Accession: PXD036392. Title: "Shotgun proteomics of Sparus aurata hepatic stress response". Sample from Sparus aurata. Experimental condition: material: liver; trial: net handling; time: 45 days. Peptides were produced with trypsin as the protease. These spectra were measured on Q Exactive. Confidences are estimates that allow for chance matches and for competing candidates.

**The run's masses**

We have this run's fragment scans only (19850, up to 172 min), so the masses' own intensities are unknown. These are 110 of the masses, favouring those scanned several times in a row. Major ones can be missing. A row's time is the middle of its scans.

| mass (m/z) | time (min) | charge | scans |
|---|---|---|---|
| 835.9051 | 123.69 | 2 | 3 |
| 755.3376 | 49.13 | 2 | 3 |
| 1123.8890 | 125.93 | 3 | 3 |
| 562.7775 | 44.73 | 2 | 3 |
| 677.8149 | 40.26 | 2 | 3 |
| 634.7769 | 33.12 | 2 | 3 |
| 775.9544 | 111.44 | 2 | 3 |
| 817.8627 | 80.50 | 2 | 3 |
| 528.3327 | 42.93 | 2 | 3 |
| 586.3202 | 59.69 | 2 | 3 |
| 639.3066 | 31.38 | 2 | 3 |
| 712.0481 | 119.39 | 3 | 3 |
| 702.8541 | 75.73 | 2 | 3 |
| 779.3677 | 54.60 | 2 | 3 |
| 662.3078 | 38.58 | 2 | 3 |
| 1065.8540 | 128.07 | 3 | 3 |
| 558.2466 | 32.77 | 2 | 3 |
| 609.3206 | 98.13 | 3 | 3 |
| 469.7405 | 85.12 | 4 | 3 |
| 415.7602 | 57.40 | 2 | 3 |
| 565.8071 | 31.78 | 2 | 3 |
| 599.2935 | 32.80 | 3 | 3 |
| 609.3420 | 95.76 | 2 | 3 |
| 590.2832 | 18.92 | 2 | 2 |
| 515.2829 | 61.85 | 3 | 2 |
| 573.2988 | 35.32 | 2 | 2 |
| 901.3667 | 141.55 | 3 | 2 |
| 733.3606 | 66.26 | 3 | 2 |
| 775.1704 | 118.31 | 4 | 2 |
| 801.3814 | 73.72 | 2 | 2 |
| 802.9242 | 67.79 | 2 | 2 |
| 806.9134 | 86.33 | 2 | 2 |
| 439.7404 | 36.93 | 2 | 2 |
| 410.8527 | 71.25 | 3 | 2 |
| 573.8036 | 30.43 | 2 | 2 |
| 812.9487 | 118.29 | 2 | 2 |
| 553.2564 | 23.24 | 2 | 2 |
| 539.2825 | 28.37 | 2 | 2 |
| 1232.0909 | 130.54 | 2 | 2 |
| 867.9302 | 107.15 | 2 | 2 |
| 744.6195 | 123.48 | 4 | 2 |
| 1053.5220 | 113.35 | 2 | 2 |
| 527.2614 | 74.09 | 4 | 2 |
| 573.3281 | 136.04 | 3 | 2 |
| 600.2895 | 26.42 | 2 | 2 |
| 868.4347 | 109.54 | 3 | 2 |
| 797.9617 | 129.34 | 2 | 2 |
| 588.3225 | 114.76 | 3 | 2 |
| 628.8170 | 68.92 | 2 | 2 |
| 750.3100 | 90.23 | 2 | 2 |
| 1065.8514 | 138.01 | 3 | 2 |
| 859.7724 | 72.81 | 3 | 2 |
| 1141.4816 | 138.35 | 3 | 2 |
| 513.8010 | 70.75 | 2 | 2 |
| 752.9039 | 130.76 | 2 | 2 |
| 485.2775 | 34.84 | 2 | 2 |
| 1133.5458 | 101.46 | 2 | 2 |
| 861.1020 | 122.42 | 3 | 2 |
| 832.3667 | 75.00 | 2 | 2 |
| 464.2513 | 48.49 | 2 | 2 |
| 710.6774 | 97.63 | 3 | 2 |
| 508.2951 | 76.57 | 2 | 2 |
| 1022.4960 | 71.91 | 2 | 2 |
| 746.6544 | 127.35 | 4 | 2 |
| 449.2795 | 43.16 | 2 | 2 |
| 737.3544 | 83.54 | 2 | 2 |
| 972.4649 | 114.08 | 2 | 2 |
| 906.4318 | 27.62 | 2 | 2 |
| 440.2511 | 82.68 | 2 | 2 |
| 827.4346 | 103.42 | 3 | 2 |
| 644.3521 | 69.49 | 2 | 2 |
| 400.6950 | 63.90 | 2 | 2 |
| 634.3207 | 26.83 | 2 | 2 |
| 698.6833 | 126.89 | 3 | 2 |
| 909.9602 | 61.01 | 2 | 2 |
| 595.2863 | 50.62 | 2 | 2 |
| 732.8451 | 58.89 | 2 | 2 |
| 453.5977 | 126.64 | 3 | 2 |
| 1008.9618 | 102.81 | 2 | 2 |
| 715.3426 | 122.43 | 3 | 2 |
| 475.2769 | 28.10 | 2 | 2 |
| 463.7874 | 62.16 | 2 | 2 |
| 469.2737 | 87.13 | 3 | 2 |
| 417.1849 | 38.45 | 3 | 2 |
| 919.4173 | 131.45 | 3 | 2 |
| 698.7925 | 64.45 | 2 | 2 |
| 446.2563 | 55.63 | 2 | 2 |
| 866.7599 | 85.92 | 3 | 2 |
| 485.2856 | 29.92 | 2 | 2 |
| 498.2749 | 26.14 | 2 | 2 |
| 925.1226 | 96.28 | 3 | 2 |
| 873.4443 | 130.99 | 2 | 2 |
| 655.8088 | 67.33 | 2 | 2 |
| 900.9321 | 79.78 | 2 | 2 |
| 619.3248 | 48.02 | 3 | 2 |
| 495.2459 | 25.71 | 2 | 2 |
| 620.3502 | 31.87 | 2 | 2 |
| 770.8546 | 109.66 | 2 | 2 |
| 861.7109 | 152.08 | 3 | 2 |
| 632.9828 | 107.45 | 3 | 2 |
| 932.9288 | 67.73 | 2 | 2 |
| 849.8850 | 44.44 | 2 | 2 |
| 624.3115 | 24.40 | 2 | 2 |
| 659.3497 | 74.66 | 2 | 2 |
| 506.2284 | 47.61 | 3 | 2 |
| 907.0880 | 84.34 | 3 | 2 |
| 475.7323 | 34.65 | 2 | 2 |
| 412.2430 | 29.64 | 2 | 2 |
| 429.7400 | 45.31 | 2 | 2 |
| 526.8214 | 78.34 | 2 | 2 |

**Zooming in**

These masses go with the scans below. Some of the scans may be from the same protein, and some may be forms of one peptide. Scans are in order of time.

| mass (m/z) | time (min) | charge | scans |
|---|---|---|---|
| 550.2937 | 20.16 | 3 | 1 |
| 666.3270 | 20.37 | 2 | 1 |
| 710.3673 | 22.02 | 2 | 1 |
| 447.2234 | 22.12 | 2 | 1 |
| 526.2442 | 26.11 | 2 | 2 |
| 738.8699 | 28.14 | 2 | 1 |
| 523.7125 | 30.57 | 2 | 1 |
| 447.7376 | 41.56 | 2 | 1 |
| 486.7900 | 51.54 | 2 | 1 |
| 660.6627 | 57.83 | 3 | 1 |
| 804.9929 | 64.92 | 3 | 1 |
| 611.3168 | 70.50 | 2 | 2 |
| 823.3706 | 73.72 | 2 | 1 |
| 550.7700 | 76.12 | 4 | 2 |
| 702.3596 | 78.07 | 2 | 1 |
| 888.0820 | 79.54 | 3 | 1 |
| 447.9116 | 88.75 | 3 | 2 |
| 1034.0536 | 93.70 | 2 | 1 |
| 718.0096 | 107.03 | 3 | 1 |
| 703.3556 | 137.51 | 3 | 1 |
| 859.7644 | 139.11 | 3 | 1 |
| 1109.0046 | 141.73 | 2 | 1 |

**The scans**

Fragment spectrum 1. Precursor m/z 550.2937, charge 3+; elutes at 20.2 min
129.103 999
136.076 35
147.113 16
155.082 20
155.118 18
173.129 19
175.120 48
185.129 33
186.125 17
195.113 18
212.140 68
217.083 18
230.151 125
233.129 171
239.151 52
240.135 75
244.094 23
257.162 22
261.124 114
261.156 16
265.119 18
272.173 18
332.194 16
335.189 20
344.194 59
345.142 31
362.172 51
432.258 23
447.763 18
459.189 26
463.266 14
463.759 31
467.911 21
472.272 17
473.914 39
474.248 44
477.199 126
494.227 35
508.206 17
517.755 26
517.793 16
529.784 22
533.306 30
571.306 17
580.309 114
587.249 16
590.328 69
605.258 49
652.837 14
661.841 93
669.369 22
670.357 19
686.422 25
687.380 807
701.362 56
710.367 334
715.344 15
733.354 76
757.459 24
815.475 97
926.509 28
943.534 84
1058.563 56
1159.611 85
Proposed sequence: TKPYTDQKPGTSGLR (very strong)
Source protein: Phosphoglucomutase 1 (efcab7, A0A671W698)
Fragment ions: y1+ (175.120) | y4+ (432.258) | y5+ (533.306) | y6+ (590.328) | y7+ (687.380) | y7++ (344.194) | y8+ (815.475) | y9+ (943.534) | y9++ (472.272) | y10+ (1058.563) | y10++ (529.784) | y11+ (1159.611) | y11++ (580.309) | y12++ (661.841) | y13++ (710.367) | y13+++ (473.914) | b2+ (230.151) | y7-H2O+ (669.369) | y7-NH3+ (670.357) | y7-H2O++ (335.189) | y9-NH3+ (926.509) | y9-H2O++ (463.266) | y9-NH3++ (463.759) | y11-H2O++ (571.306) | y13-H2O++ (701.362) | b2-H2O+ (212.140) | internal PG (155.082) | internal TD (217.083) | internal PY-CO (233.129) | internal DQ (244.094) | internal QK (257.162) | internal PY (261.124) | internal YT (265.119) | internal TDQ (345.142) | internal PYT (362.172) | internal PYTD (477.199) | internal YTDQ (508.206) | internal PYTDQ (605.258) | internal PYTDQK (733.354) | Imm-Y (136.076) | y13+++ M+1 (474.248)

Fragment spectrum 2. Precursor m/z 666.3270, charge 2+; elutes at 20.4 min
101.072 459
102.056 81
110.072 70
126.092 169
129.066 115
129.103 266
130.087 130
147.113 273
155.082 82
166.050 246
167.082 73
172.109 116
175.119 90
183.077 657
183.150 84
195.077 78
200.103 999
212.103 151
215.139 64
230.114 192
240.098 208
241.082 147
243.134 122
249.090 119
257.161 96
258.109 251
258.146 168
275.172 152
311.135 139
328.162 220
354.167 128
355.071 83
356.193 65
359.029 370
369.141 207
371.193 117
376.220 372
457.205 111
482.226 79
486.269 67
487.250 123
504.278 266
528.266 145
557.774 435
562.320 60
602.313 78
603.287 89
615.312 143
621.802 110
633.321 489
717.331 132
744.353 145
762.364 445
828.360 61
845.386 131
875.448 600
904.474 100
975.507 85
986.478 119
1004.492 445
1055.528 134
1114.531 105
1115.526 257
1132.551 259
Proposed sequence: AQQELEEQTQK (very strong)
Source protein: Moesin a (MSN, A0A671WQX7)
Fragment ions: y1+ (147.113) | y2+ (275.172) | y3+ (376.220) | y4+ (504.278) | y5+ (633.321) | y6+ (762.364) | y7+ (875.448) | y8+ (1004.492) | y9+ (1132.551) | b2+ (200.103) | b3+ (328.162) | b4+ (457.205) | y1-H2O+ (129.103) | y1-NH3+ (130.087) | y2-H2O+ (257.161) | y2-NH3+ (258.146) | y4-H2O+ (486.269) | y4-NH3+ (487.250) | y5-H2O+ (615.312) | y6-H2O+ (744.353) | y8-H2O+ (986.478) | y9-H2O+ (1114.531) | y9-NH3+ (1115.526) | y9-H2O++ (557.774) | y10-H2O++ (621.802) | b2-NH3+ (183.077) | b3-NH3+ (311.135) | a2+ (172.109) | internal QT-H2O (212.103) | internal EL-CO (215.139) | internal QT (230.114) | internal QE-H2O (240.098) | internal EL (243.134) | internal QE (258.109) | internal QEL (371.193) | Imm-Q (101.072) | Imm-E (102.056)

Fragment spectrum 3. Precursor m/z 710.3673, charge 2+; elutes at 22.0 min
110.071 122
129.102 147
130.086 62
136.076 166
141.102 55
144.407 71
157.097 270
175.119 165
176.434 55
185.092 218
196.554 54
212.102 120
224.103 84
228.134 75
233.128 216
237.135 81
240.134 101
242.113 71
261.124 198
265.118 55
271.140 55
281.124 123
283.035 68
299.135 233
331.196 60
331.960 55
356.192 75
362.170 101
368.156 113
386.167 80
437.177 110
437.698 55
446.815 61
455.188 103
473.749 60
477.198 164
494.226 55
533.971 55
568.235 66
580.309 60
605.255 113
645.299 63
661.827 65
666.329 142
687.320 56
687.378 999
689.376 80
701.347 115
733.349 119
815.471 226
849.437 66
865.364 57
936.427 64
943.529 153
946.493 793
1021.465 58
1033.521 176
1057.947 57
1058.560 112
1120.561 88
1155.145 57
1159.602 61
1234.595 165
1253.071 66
Compared with scan 1, this peptide measures about 229.14 Da lighter. Recurring here: scan 1's y1+, y7+, y8+, y9+, y10+, y11+ and y11++.
Proposed sequence: PYTDQKPGTSGLR (very strong)
Source protein: Phosphoglucomutase 1 (efcab7, A0A671W698)
Fragment ions: y1+ (175.119) | y7+ (687.378) | y8+ (815.471) | y9+ (943.529) | y10+ (1058.560) | y11+ (1159.602) | y11++ (580.309) | b2+ (261.124) | b3+ (362.170) | b4+ (477.198) | b5+ (605.255) | b6+ (733.349) | a2+ (233.128) | Imm-Y (136.076)

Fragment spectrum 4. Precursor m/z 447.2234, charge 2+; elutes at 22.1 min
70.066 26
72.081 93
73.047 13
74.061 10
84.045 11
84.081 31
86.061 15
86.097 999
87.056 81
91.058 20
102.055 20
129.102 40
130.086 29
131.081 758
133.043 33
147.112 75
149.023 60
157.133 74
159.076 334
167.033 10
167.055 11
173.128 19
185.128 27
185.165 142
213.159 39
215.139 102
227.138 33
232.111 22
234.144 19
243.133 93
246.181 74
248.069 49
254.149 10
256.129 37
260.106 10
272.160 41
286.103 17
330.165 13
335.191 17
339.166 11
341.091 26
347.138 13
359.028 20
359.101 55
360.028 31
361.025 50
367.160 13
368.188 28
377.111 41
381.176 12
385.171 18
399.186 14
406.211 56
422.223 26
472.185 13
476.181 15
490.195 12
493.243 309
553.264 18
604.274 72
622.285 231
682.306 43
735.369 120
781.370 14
Proposed sequence: SALESC[Carbamidomethyl]VK (very strong)
Source protein: Alcohol dehydrogenase 1 (LOC115566466, A0A671WN04)
Fragment ions: y1+ (147.112) | y2+ (246.181) | y3+ (406.211) | y4+ (493.243) | y5+ (622.285) | y6+ (735.369) | y6++ (368.188) | b2+ (159.076) | b3+ (272.160) | y1-H2O+ (129.102) | y1-NH3+ (130.086) | y5-H2O+ (604.274) | b3-H2O+ (254.149) | a2+ (131.081) | internal AL-CO (157.133) | internal AL (185.128) | internal LE-CO (215.139) | internal C[Carbamidomethyl]V-CO (232.111) | internal LE (243.133) | internal SC[Carbamidomethyl] (248.069) | internal C[Carbamidomethyl]V (260.106) | internal LES (330.165) | internal SC[Carbamidomethyl]V (347.138) | internal ESC[Carbamidomethyl]-H2O (359.101) | internal ESC[Carbamidomethyl] (377.111) | internal ESC[Carbamidomethyl]V (476.181) | internal LESC[Carbamidomethyl] (490.195) | Imm-V (72.081) | Imm-E-H2O (84.045) | Imm-K-NH3 (84.081) | Imm-L/I (86.097) | Imm-E (102.055) | Imm-C(cam) (133.043)
Likely also present: IVEMSTSK, 2+, precursor 447.73. Ions: b2+ (213.159) | y2+ (234.144) | y3+ (335.191) | y4+ (422.223) | y5+ (553.264) | y6+ (682.306) | y7+ (781.370)

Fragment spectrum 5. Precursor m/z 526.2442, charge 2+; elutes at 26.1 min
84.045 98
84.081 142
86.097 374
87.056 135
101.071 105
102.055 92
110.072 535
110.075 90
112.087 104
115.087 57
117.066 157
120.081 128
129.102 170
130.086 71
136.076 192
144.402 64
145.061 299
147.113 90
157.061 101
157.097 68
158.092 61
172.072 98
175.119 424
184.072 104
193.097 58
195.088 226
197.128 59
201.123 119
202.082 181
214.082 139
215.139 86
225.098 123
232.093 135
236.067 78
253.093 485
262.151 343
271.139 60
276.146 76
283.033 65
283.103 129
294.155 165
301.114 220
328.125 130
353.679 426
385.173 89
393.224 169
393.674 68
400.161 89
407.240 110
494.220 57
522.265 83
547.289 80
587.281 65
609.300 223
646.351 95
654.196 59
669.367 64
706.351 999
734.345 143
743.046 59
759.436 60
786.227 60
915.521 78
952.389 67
Proposed sequence: SGSNPSEAFR (very strong)
Source protein: Ubiquitin carboxyl-terminal hydrolase (USP5, A0A671YHY2)
Fragment ions: y1+ (175.119) | y3+ (393.224) | y4+ (522.265) | y5+ (609.300) | y6+ (706.351) | y6++ (353.679) | b2+ (145.061) | b3+ (232.093) | y1-NH3+ (158.092) | b3-H2O+ (214.082) | b4-H2O+ (328.125) | a2+ (117.066) | internal PSEA (385.173) | Imm-E-H2O (84.045) | Imm-N (87.056) | Imm-E (102.055) | Imm-R-NH3 (112.087) | Imm-F (120.081)

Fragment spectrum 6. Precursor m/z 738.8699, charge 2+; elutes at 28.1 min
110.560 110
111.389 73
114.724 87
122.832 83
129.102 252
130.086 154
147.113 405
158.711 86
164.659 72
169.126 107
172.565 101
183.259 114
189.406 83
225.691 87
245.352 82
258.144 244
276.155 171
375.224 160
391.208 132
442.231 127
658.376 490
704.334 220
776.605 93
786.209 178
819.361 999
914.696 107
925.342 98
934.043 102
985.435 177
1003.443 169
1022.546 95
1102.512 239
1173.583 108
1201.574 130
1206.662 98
Proposed sequence: RYAPTDDPSVVEK (very strong)
Source protein: Glutathione peroxidase (K9US36)
Fragment ions: y1+ (147.113) | y2+ (276.155) | y3+ (375.224) | y6+ (658.376) | b3+ (391.208) | b6+ (704.334) | b7+ (819.361) | b9+ (1003.443) | b10+ (1102.512) | b11+ (1201.574) | y1-H2O+ (129.102) | y1-NH3+ (130.086) | y2-H2O+ (258.144) | b9-H2O+ (985.435) | a11+ (1173.583)

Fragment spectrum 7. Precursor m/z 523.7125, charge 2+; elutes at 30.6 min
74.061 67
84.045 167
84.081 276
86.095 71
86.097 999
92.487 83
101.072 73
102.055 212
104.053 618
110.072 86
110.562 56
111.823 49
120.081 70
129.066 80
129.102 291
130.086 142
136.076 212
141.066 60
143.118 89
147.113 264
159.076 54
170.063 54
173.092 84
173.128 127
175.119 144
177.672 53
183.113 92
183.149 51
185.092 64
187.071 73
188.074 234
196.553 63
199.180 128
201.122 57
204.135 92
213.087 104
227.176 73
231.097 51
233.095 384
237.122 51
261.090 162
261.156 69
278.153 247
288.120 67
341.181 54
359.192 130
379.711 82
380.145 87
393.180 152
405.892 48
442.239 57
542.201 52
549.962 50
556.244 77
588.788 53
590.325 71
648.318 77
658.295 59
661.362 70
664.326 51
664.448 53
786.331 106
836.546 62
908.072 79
Proposed sequence: MEETYDMK (very strong)
Source protein: Leukocyte elastase inhibitor (LOC115569725, A0A671Z3E8)
Fragment ions: y1+ (147.113) | y2+ (278.153) | y3+ (393.180) | y4+ (556.244) | y6+ (786.331) | b2+ (261.090) | y1-H2O+ (129.102) | y1-NH3+ (130.086) | a2+ (233.095) | internal TYD (380.145) | Imm-T (74.061) | Imm-E-H2O (84.045) | Imm-K-NH3 (84.081) | Imm-E (102.055) | Imm-M (104.053) | Imm-Y (136.076)

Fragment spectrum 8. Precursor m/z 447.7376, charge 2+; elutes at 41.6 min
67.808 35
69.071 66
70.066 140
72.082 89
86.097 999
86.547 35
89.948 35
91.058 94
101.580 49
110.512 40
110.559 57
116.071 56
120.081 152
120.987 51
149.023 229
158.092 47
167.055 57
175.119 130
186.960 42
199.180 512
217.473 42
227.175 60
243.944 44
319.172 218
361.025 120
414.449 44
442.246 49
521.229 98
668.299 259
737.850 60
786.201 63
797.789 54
Proposed sequence: IIFSDGSR (very strong)
Source protein: Phosphoglucomutase 1 (efcab7, A0A671W698)
Fragment ions: y1+ (175.119) | y3+ (319.172) | y5+ (521.229) | y6+ (668.299) | b2+ (227.175) | y1-NH3+ (158.092) | a2+ (199.180) | Imm-L/I (86.097) | Imm-F (120.081)

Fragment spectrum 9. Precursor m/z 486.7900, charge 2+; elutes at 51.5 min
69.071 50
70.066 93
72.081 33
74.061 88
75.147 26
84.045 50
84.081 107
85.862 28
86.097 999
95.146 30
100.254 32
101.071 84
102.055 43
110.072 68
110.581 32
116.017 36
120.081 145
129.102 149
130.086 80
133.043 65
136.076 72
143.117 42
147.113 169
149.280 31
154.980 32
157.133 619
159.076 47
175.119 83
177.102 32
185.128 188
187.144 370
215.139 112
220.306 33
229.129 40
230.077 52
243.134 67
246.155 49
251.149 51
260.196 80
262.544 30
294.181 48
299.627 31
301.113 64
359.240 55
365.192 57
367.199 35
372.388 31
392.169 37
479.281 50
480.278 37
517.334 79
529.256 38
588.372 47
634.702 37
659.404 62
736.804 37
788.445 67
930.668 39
Proposed sequence: AIEAASGLIK (very strong)
Source protein: ATP synthase subunit g (ATP5L, A0A0F6MX16)
Fragment ions: y1+ (147.113) | y2+ (260.196) | y5+ (517.334) | y6+ (588.372) | y7+ (659.404) | y8+ (788.445) | b2+ (185.128) | y1-H2O+ (129.102) | y1-NH3+ (130.086) | b4-H2O+ (367.199) | a2+ (157.133) | internal AS (159.076) | internal IE-CO (215.139) | internal IE (243.134) | Imm-E-H2O (84.045) | Imm-K-NH3 (84.081) | Imm-L/I (86.097) | Imm-E (102.055)

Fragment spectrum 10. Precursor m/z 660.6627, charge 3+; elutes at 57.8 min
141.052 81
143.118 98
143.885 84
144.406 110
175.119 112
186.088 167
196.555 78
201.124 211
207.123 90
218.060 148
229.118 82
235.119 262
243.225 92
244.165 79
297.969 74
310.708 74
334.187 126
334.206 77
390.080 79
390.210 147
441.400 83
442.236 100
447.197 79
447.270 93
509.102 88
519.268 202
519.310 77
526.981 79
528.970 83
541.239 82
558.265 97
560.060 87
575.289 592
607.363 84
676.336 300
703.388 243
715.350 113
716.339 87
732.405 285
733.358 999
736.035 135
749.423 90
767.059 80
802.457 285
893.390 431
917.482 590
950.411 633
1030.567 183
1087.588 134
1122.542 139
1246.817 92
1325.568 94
Proposed sequence: GQPHVLAVDLGC[Carbamidomethyl]GTGQNTR (very strong)
Source protein: Zgc:162396 (zgc:162396, A0A671VYS5)
Fragment ions: y1+ (175.119) | y3+ (390.210) | y5+ (575.289) | y6+ (676.336) | y7+ (733.358) | y8+ (893.390) | y8++ (447.197) | y9+ (950.411) | b2+ (186.088) | b5+ (519.268) | b7+ (703.388) | b8+ (802.457) | b9+ (917.482) | b10+ (1030.567) | b11+ (1087.588) | y5-NH3+ (558.265) | y7-H2O+ (715.350) | y7-NH3+ (716.339) | internal DL-CO (201.124) | internal PH-CO (207.123) | internal GC[Carbamidomethyl] (218.060) | internal DL (229.118) | internal PH (235.119) | internal PHV (334.187) | internal PHVL (447.270)

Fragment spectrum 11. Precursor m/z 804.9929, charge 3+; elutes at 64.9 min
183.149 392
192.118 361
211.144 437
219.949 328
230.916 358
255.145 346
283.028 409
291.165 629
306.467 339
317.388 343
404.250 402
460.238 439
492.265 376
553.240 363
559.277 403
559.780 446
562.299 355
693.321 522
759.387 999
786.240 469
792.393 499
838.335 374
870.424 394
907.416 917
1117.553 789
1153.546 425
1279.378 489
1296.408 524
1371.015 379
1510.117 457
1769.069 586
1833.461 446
Proposed sequence: DKDTDC[Carbamidomethyl]C[Carbamidomethyl]GDNDPIDVC[Carbamidomethyl]EIGSK (strong)
Source protein: inorganic diphosphatase (PPA1, A0A671XX14)
Fragment ions: y3+ (291.165) | y4+ (404.250) | y6+ (693.321) | y7+ (792.393) | y8+ (907.416) | y10+ (1117.553) | y10++ (559.277) | b11+ (1296.408) | b11-NH3+ (1279.378) | y10++ M+1 (559.780)

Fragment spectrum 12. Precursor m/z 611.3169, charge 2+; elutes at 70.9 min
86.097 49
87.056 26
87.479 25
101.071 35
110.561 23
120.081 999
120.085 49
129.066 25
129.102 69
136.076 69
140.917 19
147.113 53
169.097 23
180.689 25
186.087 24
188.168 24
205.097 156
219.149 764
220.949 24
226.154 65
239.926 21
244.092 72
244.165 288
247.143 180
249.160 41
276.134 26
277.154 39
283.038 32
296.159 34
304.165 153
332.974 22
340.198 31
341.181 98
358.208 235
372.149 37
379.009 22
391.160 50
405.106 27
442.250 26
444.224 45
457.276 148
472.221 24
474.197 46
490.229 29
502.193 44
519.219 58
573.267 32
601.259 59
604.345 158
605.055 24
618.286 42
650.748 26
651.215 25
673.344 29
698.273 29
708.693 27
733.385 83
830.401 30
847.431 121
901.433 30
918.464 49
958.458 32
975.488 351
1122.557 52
Proposed sequence: VFGANEFVNPK (very strong)
Source protein: Alcohol dehydrogenase 1 (LOC115566466, A0A671WN04)
Fragment ions: y1+ (147.113) | y2+ (244.165) | y3+ (358.208) | y4+ (457.276) | y5+ (604.345) | y6+ (733.385) | y7+ (847.431) | y8+ (918.464) | y9+ (975.488) | y10+ (1122.557) | b2+ (247.143) | b3+ (304.165) | b6+ (618.286) | y1-H2O+ (129.102) | y2-H2O+ (226.154) | y3-H2O+ (340.198) | y3-NH3+ (341.181) | y7-NH3+ (830.401) | y8-NH3+ (901.433) | y9-NH3+ (958.458) | b5-NH3+ (472.221) | b6-NH3+ (601.259) | a2+ (219.149) | internal GA-CO (101.071) | internal GA (129.066) | internal AN (186.087) | internal FG (205.097) | internal NE (244.092) | internal FGA (276.134) | internal GANE (372.149) | internal NEF (391.160) | internal NEFV (490.229) | Imm-N (87.056) | Imm-F (120.081)

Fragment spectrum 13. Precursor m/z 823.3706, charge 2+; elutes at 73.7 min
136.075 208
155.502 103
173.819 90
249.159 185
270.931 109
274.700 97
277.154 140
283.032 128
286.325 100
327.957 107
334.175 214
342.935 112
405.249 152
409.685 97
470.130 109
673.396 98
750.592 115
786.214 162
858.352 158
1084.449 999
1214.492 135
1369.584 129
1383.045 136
Proposed sequence: IYGVEPEGAC[Carbamidomethyl]TMYR (strong)
Source protein: L-serine deaminase (srr, A0A671YXE8)
Fragment ions: y7+ (858.352) | y9+ (1084.449) | y12+ (1369.584) | b2+ (277.154) | b3+ (334.175) | a2+ (249.159) | Imm-Y (136.075)

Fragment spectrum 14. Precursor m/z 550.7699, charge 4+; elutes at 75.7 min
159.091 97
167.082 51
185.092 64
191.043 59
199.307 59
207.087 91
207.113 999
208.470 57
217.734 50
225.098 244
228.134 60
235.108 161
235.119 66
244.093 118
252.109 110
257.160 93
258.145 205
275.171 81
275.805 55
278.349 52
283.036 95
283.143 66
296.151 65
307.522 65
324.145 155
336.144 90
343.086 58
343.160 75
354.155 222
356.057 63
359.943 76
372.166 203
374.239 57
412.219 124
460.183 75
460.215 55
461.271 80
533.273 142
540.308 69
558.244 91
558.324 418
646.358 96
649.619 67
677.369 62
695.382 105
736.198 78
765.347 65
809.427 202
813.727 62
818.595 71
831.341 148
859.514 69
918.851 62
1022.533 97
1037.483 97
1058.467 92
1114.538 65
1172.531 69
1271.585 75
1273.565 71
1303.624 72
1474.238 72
Proposed sequence: AYFSHWGTDLNVNHPSVQK (strong)
Source protein: Alpha-1 globin (LOC115576217, Q19LH3)
Fragment ions: y2+ (275.171) | y3+ (374.239) | y4+ (461.271) | y5+ (558.324) | y6+ (695.382) | y7+ (809.427) | y9+ (1022.533) | b2+ (235.108) | y2-H2O+ (257.160) | y2-NH3+ (258.145) | y5-H2O+ (540.308) | y6-H2O+ (677.369) | a2+ (207.113) | internal DLN (343.160) | internal FSH-H2O (354.155) | internal FSH (372.166) | internal PSVQ (412.219) | internal WGTD (460.183) | internal FSHW (558.244) | Imm-W (159.091)

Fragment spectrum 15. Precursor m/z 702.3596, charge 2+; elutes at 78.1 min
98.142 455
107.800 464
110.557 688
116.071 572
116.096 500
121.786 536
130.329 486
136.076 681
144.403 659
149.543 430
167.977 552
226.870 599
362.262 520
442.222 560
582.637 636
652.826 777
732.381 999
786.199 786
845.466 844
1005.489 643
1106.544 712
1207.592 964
Proposed sequence: VPTTC[Carbamidomethyl]LMNVVNR (very strong)
Source protein: L-serine deaminase (srr, A0A671YXE8)
Fragment ions: y6+ (732.381) | y7+ (845.466) | y8+ (1005.489) | y9+ (1106.544) | y10+ (1207.592) | y11++ (652.826)

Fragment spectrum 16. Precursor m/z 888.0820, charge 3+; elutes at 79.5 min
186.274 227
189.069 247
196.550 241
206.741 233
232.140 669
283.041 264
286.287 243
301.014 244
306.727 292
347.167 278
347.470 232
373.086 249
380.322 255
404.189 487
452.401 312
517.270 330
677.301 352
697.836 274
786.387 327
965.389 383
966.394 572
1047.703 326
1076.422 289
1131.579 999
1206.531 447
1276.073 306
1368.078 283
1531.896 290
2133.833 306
Proposed sequence: IGDTWTKPDASGQVLQC[Carbamidomethyl]QC[Carbamidomethyl]LGN[Deamidated]GR (strong)
Source protein: Fibronectin (FN1, A0A671XPU4)
Fragment ions: y2+ (232.140) | y3+ (347.167) | y4+ (404.189) | y5+ (517.270) | y6+ (677.301) | y8+ (965.389) | y10+ (1206.531) | y9-NH3+ (1076.422)

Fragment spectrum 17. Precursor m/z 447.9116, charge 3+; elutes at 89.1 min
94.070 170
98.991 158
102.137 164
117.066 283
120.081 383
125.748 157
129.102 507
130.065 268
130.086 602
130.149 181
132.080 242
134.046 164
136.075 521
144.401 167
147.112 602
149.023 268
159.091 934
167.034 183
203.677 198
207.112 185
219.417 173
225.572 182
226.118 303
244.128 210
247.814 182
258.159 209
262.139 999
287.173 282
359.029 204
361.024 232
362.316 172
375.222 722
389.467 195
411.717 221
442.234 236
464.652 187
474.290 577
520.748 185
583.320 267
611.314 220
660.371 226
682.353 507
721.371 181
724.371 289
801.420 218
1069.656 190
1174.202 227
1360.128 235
Proposed sequence: no confident match

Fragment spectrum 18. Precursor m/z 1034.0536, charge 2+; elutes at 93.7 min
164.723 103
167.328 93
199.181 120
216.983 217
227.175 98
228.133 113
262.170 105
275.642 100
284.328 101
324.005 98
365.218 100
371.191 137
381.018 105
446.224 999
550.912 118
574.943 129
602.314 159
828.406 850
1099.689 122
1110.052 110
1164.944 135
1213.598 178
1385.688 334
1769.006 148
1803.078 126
Proposed sequence: ILEQVVTAGNTIPEGVPSDK (strong)
Source protein: Fibronectin (FN1, A0A671XPU4)
Fragment ions: y4+ (446.224) | y6+ (602.314) | y8+ (828.406) | y12+ (1213.598) | y14+ (1385.688) | b2+ (227.175) | a2+ (199.181) | internal QV (228.133) | internal LEQ (371.191)

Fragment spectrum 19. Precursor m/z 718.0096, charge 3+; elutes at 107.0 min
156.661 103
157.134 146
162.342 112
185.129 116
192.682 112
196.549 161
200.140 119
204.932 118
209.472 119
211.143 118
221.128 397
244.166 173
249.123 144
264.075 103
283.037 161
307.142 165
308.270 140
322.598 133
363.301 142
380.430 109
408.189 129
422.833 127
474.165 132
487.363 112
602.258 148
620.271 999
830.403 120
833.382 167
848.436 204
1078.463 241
Proposed sequence: TFGNTNLVNLNMNVPDTC[Carbamidomethyl]K (strong)
Source protein: Ig-like domain-containing protein (A0A671USN8)
Fragment ions: y2+ (307.142) | y3+ (408.189) | y5+ (620.271) | y7+ (833.382) | y9+ (1078.463) | b2+ (249.123) | y5-H2O+ (602.258) | b8-NH3+ (830.403) | a2+ (221.128) | internal PDTC[Carbamidomethyl] (474.165)

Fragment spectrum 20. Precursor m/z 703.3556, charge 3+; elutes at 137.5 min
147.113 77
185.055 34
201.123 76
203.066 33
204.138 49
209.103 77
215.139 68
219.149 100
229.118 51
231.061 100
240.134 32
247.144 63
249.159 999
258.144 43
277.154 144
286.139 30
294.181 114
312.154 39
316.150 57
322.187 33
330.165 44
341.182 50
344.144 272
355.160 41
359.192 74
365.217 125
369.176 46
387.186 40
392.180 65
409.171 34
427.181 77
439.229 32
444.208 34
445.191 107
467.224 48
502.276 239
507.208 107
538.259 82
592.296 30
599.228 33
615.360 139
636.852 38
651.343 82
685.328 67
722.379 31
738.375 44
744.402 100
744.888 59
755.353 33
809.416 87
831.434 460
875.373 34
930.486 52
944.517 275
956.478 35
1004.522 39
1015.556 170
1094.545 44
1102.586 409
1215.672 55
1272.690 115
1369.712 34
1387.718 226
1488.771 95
Proposed sequence: YIDDLTN[Deamidated]GLSALSELHAFK (very strong)
Source protein: Alpha-1 globin (LOC115576217, Q19LH3)
Fragment ions: y1+ (147.113) | y2+ (294.181) | y3+ (365.217) | y4+ (502.276) | y5+ (615.360) | y6+ (744.402) | y7+ (831.434) | y8+ (944.517) | y9+ (1015.556) | y10+ (1102.586) | y11+ (1215.672) | y12+ (1272.690) | y12++ (636.852) | y13+ (1387.718) | y14+ (1488.771) | y14++ (744.888) | b2+ (277.154) | b3+ (392.180) | b4+ (507.208) | y13-H2O+ (1369.712) | b8-H2O+ (875.373) | a2+ (249.159) | internal LS (201.123) | internal DD-CO (203.066) | internal HA (209.103) | internal LT (215.139) | internal ID (229.118) | internal DD (231.061) | internal GLS-H2O (240.134) | internal GLS (258.144) | internal N[Deamidated]GL (286.139) | internal DLT-H2O (312.154) | internal LHA (322.187) | internal DLT (330.165) | internal IDD (344.144) | internal SALS (359.192) | internal LTN[Deamidated]G (387.186) | internal DDLT (445.191) | internal SELH (467.224)

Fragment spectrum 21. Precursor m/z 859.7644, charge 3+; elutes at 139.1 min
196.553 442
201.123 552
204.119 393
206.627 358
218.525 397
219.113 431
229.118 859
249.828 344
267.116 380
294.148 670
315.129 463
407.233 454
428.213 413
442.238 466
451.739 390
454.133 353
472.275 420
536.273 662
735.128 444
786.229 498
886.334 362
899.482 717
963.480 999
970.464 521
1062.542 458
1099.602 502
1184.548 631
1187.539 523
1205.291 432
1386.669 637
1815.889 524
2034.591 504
Proposed sequence: LDEFITHNMTLAQVNEAIELM[Oxidation]K as its M+1 isotope (strong)
Source protein: Alcohol dehydrogenase 1 (LOC115566466, A0A671WN04)
Fragment ions: y2+ (294.148) | y3+ (407.233) | y3++ (204.119) | y4+ (536.273) | y8+ (963.480) | y9+ (1062.542) | b2+ (229.118) | b8+ (970.464) | b12+ (1386.669) | y4-CH4SO+ (472.275) | y8-CH4SO+ (899.482) | b10-H2O+ (1184.548) | a2+ (201.123) | internal NEA (315.129) | internal NEAI (428.213)

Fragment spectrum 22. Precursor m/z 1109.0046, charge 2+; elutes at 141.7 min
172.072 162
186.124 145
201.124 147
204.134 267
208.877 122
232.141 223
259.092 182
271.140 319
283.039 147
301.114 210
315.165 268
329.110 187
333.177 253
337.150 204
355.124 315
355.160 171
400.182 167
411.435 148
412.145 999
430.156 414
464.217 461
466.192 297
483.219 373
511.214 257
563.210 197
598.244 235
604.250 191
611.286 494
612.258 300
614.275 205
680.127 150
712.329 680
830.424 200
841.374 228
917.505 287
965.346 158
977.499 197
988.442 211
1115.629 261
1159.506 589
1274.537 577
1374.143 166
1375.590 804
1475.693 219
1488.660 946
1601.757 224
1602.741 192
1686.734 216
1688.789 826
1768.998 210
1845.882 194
Proposed sequence: EENGVSILTDGNFETFMEGK (very strong)
Source protein: Protein disulfide-isomerase A4 (PDIA4, A0A671WKI0)
Fragment ions: y2+ (204.134) | y3+ (333.177) | y4+ (464.217) | y5+ (611.286) | y6+ (712.329) | y7+ (841.374) | y8+ (988.442) | y10+ (1159.506) | y11+ (1274.537) | y12+ (1375.590) | y13+ (1488.660) | y14+ (1601.757) | y15+ (1688.789) | b2+ (259.092) | b4+ (430.156) | y2-H2O+ (186.124) | y3-H2O+ (315.165) | b3-H2O+ (355.124) | b4-H2O+ (412.145) | b5-H2O+ (511.214) | b6-H2O+ (598.244) | internal NG (172.072) | internal SI (201.124) | internal NGV (271.140) | internal ENG (301.114) | internal ENGV (400.182)

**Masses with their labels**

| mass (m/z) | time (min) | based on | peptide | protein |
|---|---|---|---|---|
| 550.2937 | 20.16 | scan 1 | TKPYTDQKPGTSGLR | efcab7 |
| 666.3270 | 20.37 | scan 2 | AQQELEEQTQK | MSN |
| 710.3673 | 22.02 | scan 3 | PYTDQKPGTSGLR | efcab7 |
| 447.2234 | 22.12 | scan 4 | SALESC[Carbamidomethyl]VK | Alcohol dehydrogenase 1 (A0A671WN04) |
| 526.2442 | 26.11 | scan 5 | SGSNPSEAFR | USP5 |
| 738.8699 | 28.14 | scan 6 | RYAPTDDPSVVEK | Glutathione peroxidase (K9US36) |
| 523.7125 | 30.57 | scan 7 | MEETYDMK | Leukocyte elastase inhibitor (A0A671Z3E8) |
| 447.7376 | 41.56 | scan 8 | IIFSDGSR | efcab7 |
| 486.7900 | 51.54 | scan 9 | AIEAASGLIK | ATP5L |
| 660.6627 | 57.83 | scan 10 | GQPHVLAVDLGC[Carbamidomethyl]GTGQNTR | Zgc:162396 (A0A671VYS5) |
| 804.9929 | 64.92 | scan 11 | DKDTDC[Carbamidomethyl]C[Carbamidomethyl]GDNDPIDVC[Carbamidomethyl]EIGSK | PPA1 |
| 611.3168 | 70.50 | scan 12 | VFGANEFVNPK | Alcohol dehydrogenase 1 (A0A671WN04) |
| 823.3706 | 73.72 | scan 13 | IYGVEPEGAC[Carbamidomethyl]TMYR | srr |
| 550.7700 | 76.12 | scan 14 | AYFSHWGTDLNVNHPSVQK | Alpha-1 globin (Q19LH3) |
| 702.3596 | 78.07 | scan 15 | VPTTC[Carbamidomethyl]LMNVVNR | srr |
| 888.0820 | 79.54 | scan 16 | IGDTWTKPDASGQVLQC[Carbamidomethyl]QC[Carbamidomethyl]LGN[Deamidated]GR | FN1 |
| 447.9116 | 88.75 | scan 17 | no label | - |
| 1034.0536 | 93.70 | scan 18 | ILEQVVTAGNTIPEGVPSDK | FN1 |
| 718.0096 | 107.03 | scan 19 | TFGNTNLVNLNMNVPDTC[Carbamidomethyl]K | Ig-like domain-containing protein (A0A671USN8) |
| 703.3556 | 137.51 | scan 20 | YIDDLTN[Deamidated]GLSALSELHAFK | Alpha-1 globin (Q19LH3) |
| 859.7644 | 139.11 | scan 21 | LDEFITHNMTLAQVNEAIELM[Oxidation]K as its M+1 isotope | Alcohol dehydrogenase 1 (A0A671WN04) |
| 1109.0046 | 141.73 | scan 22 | EENGVSILTDGNFETFMEGK | PDIA4 |

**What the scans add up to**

- Scans 1, 3 and 8: 3 peptides of Phosphoglucomutase 1 (efcab7, A0A671W698). These scans cover residues 69-83 and 551-558 of its 621 residues.
- Scans 4, 12 and 21: 3 peptides of Alcohol dehydrogenase 1 (LOC115566466, A0A671WN04). These scans cover residues 236-246, 279-286 and 343-364 of its 398 residues.
- Scans 13 and 15: 2 peptides of L-serine deaminase (srr, A0A671YXE8). These scans cover residues 129-140 and 206-219 of its 323 residues.
- Scans 14 and 20: 2 peptides of Alpha-1 globin (LOC115576217, Q19LH3). These scans cover residues 42-60 and 75-93 of its 144 residues.
- Scans 16 and 18: 2 peptides of Fibronectin (FN1, A0A671XPU4). These scans cover residues 240-263 and 2214-2233 of its 2413 residues.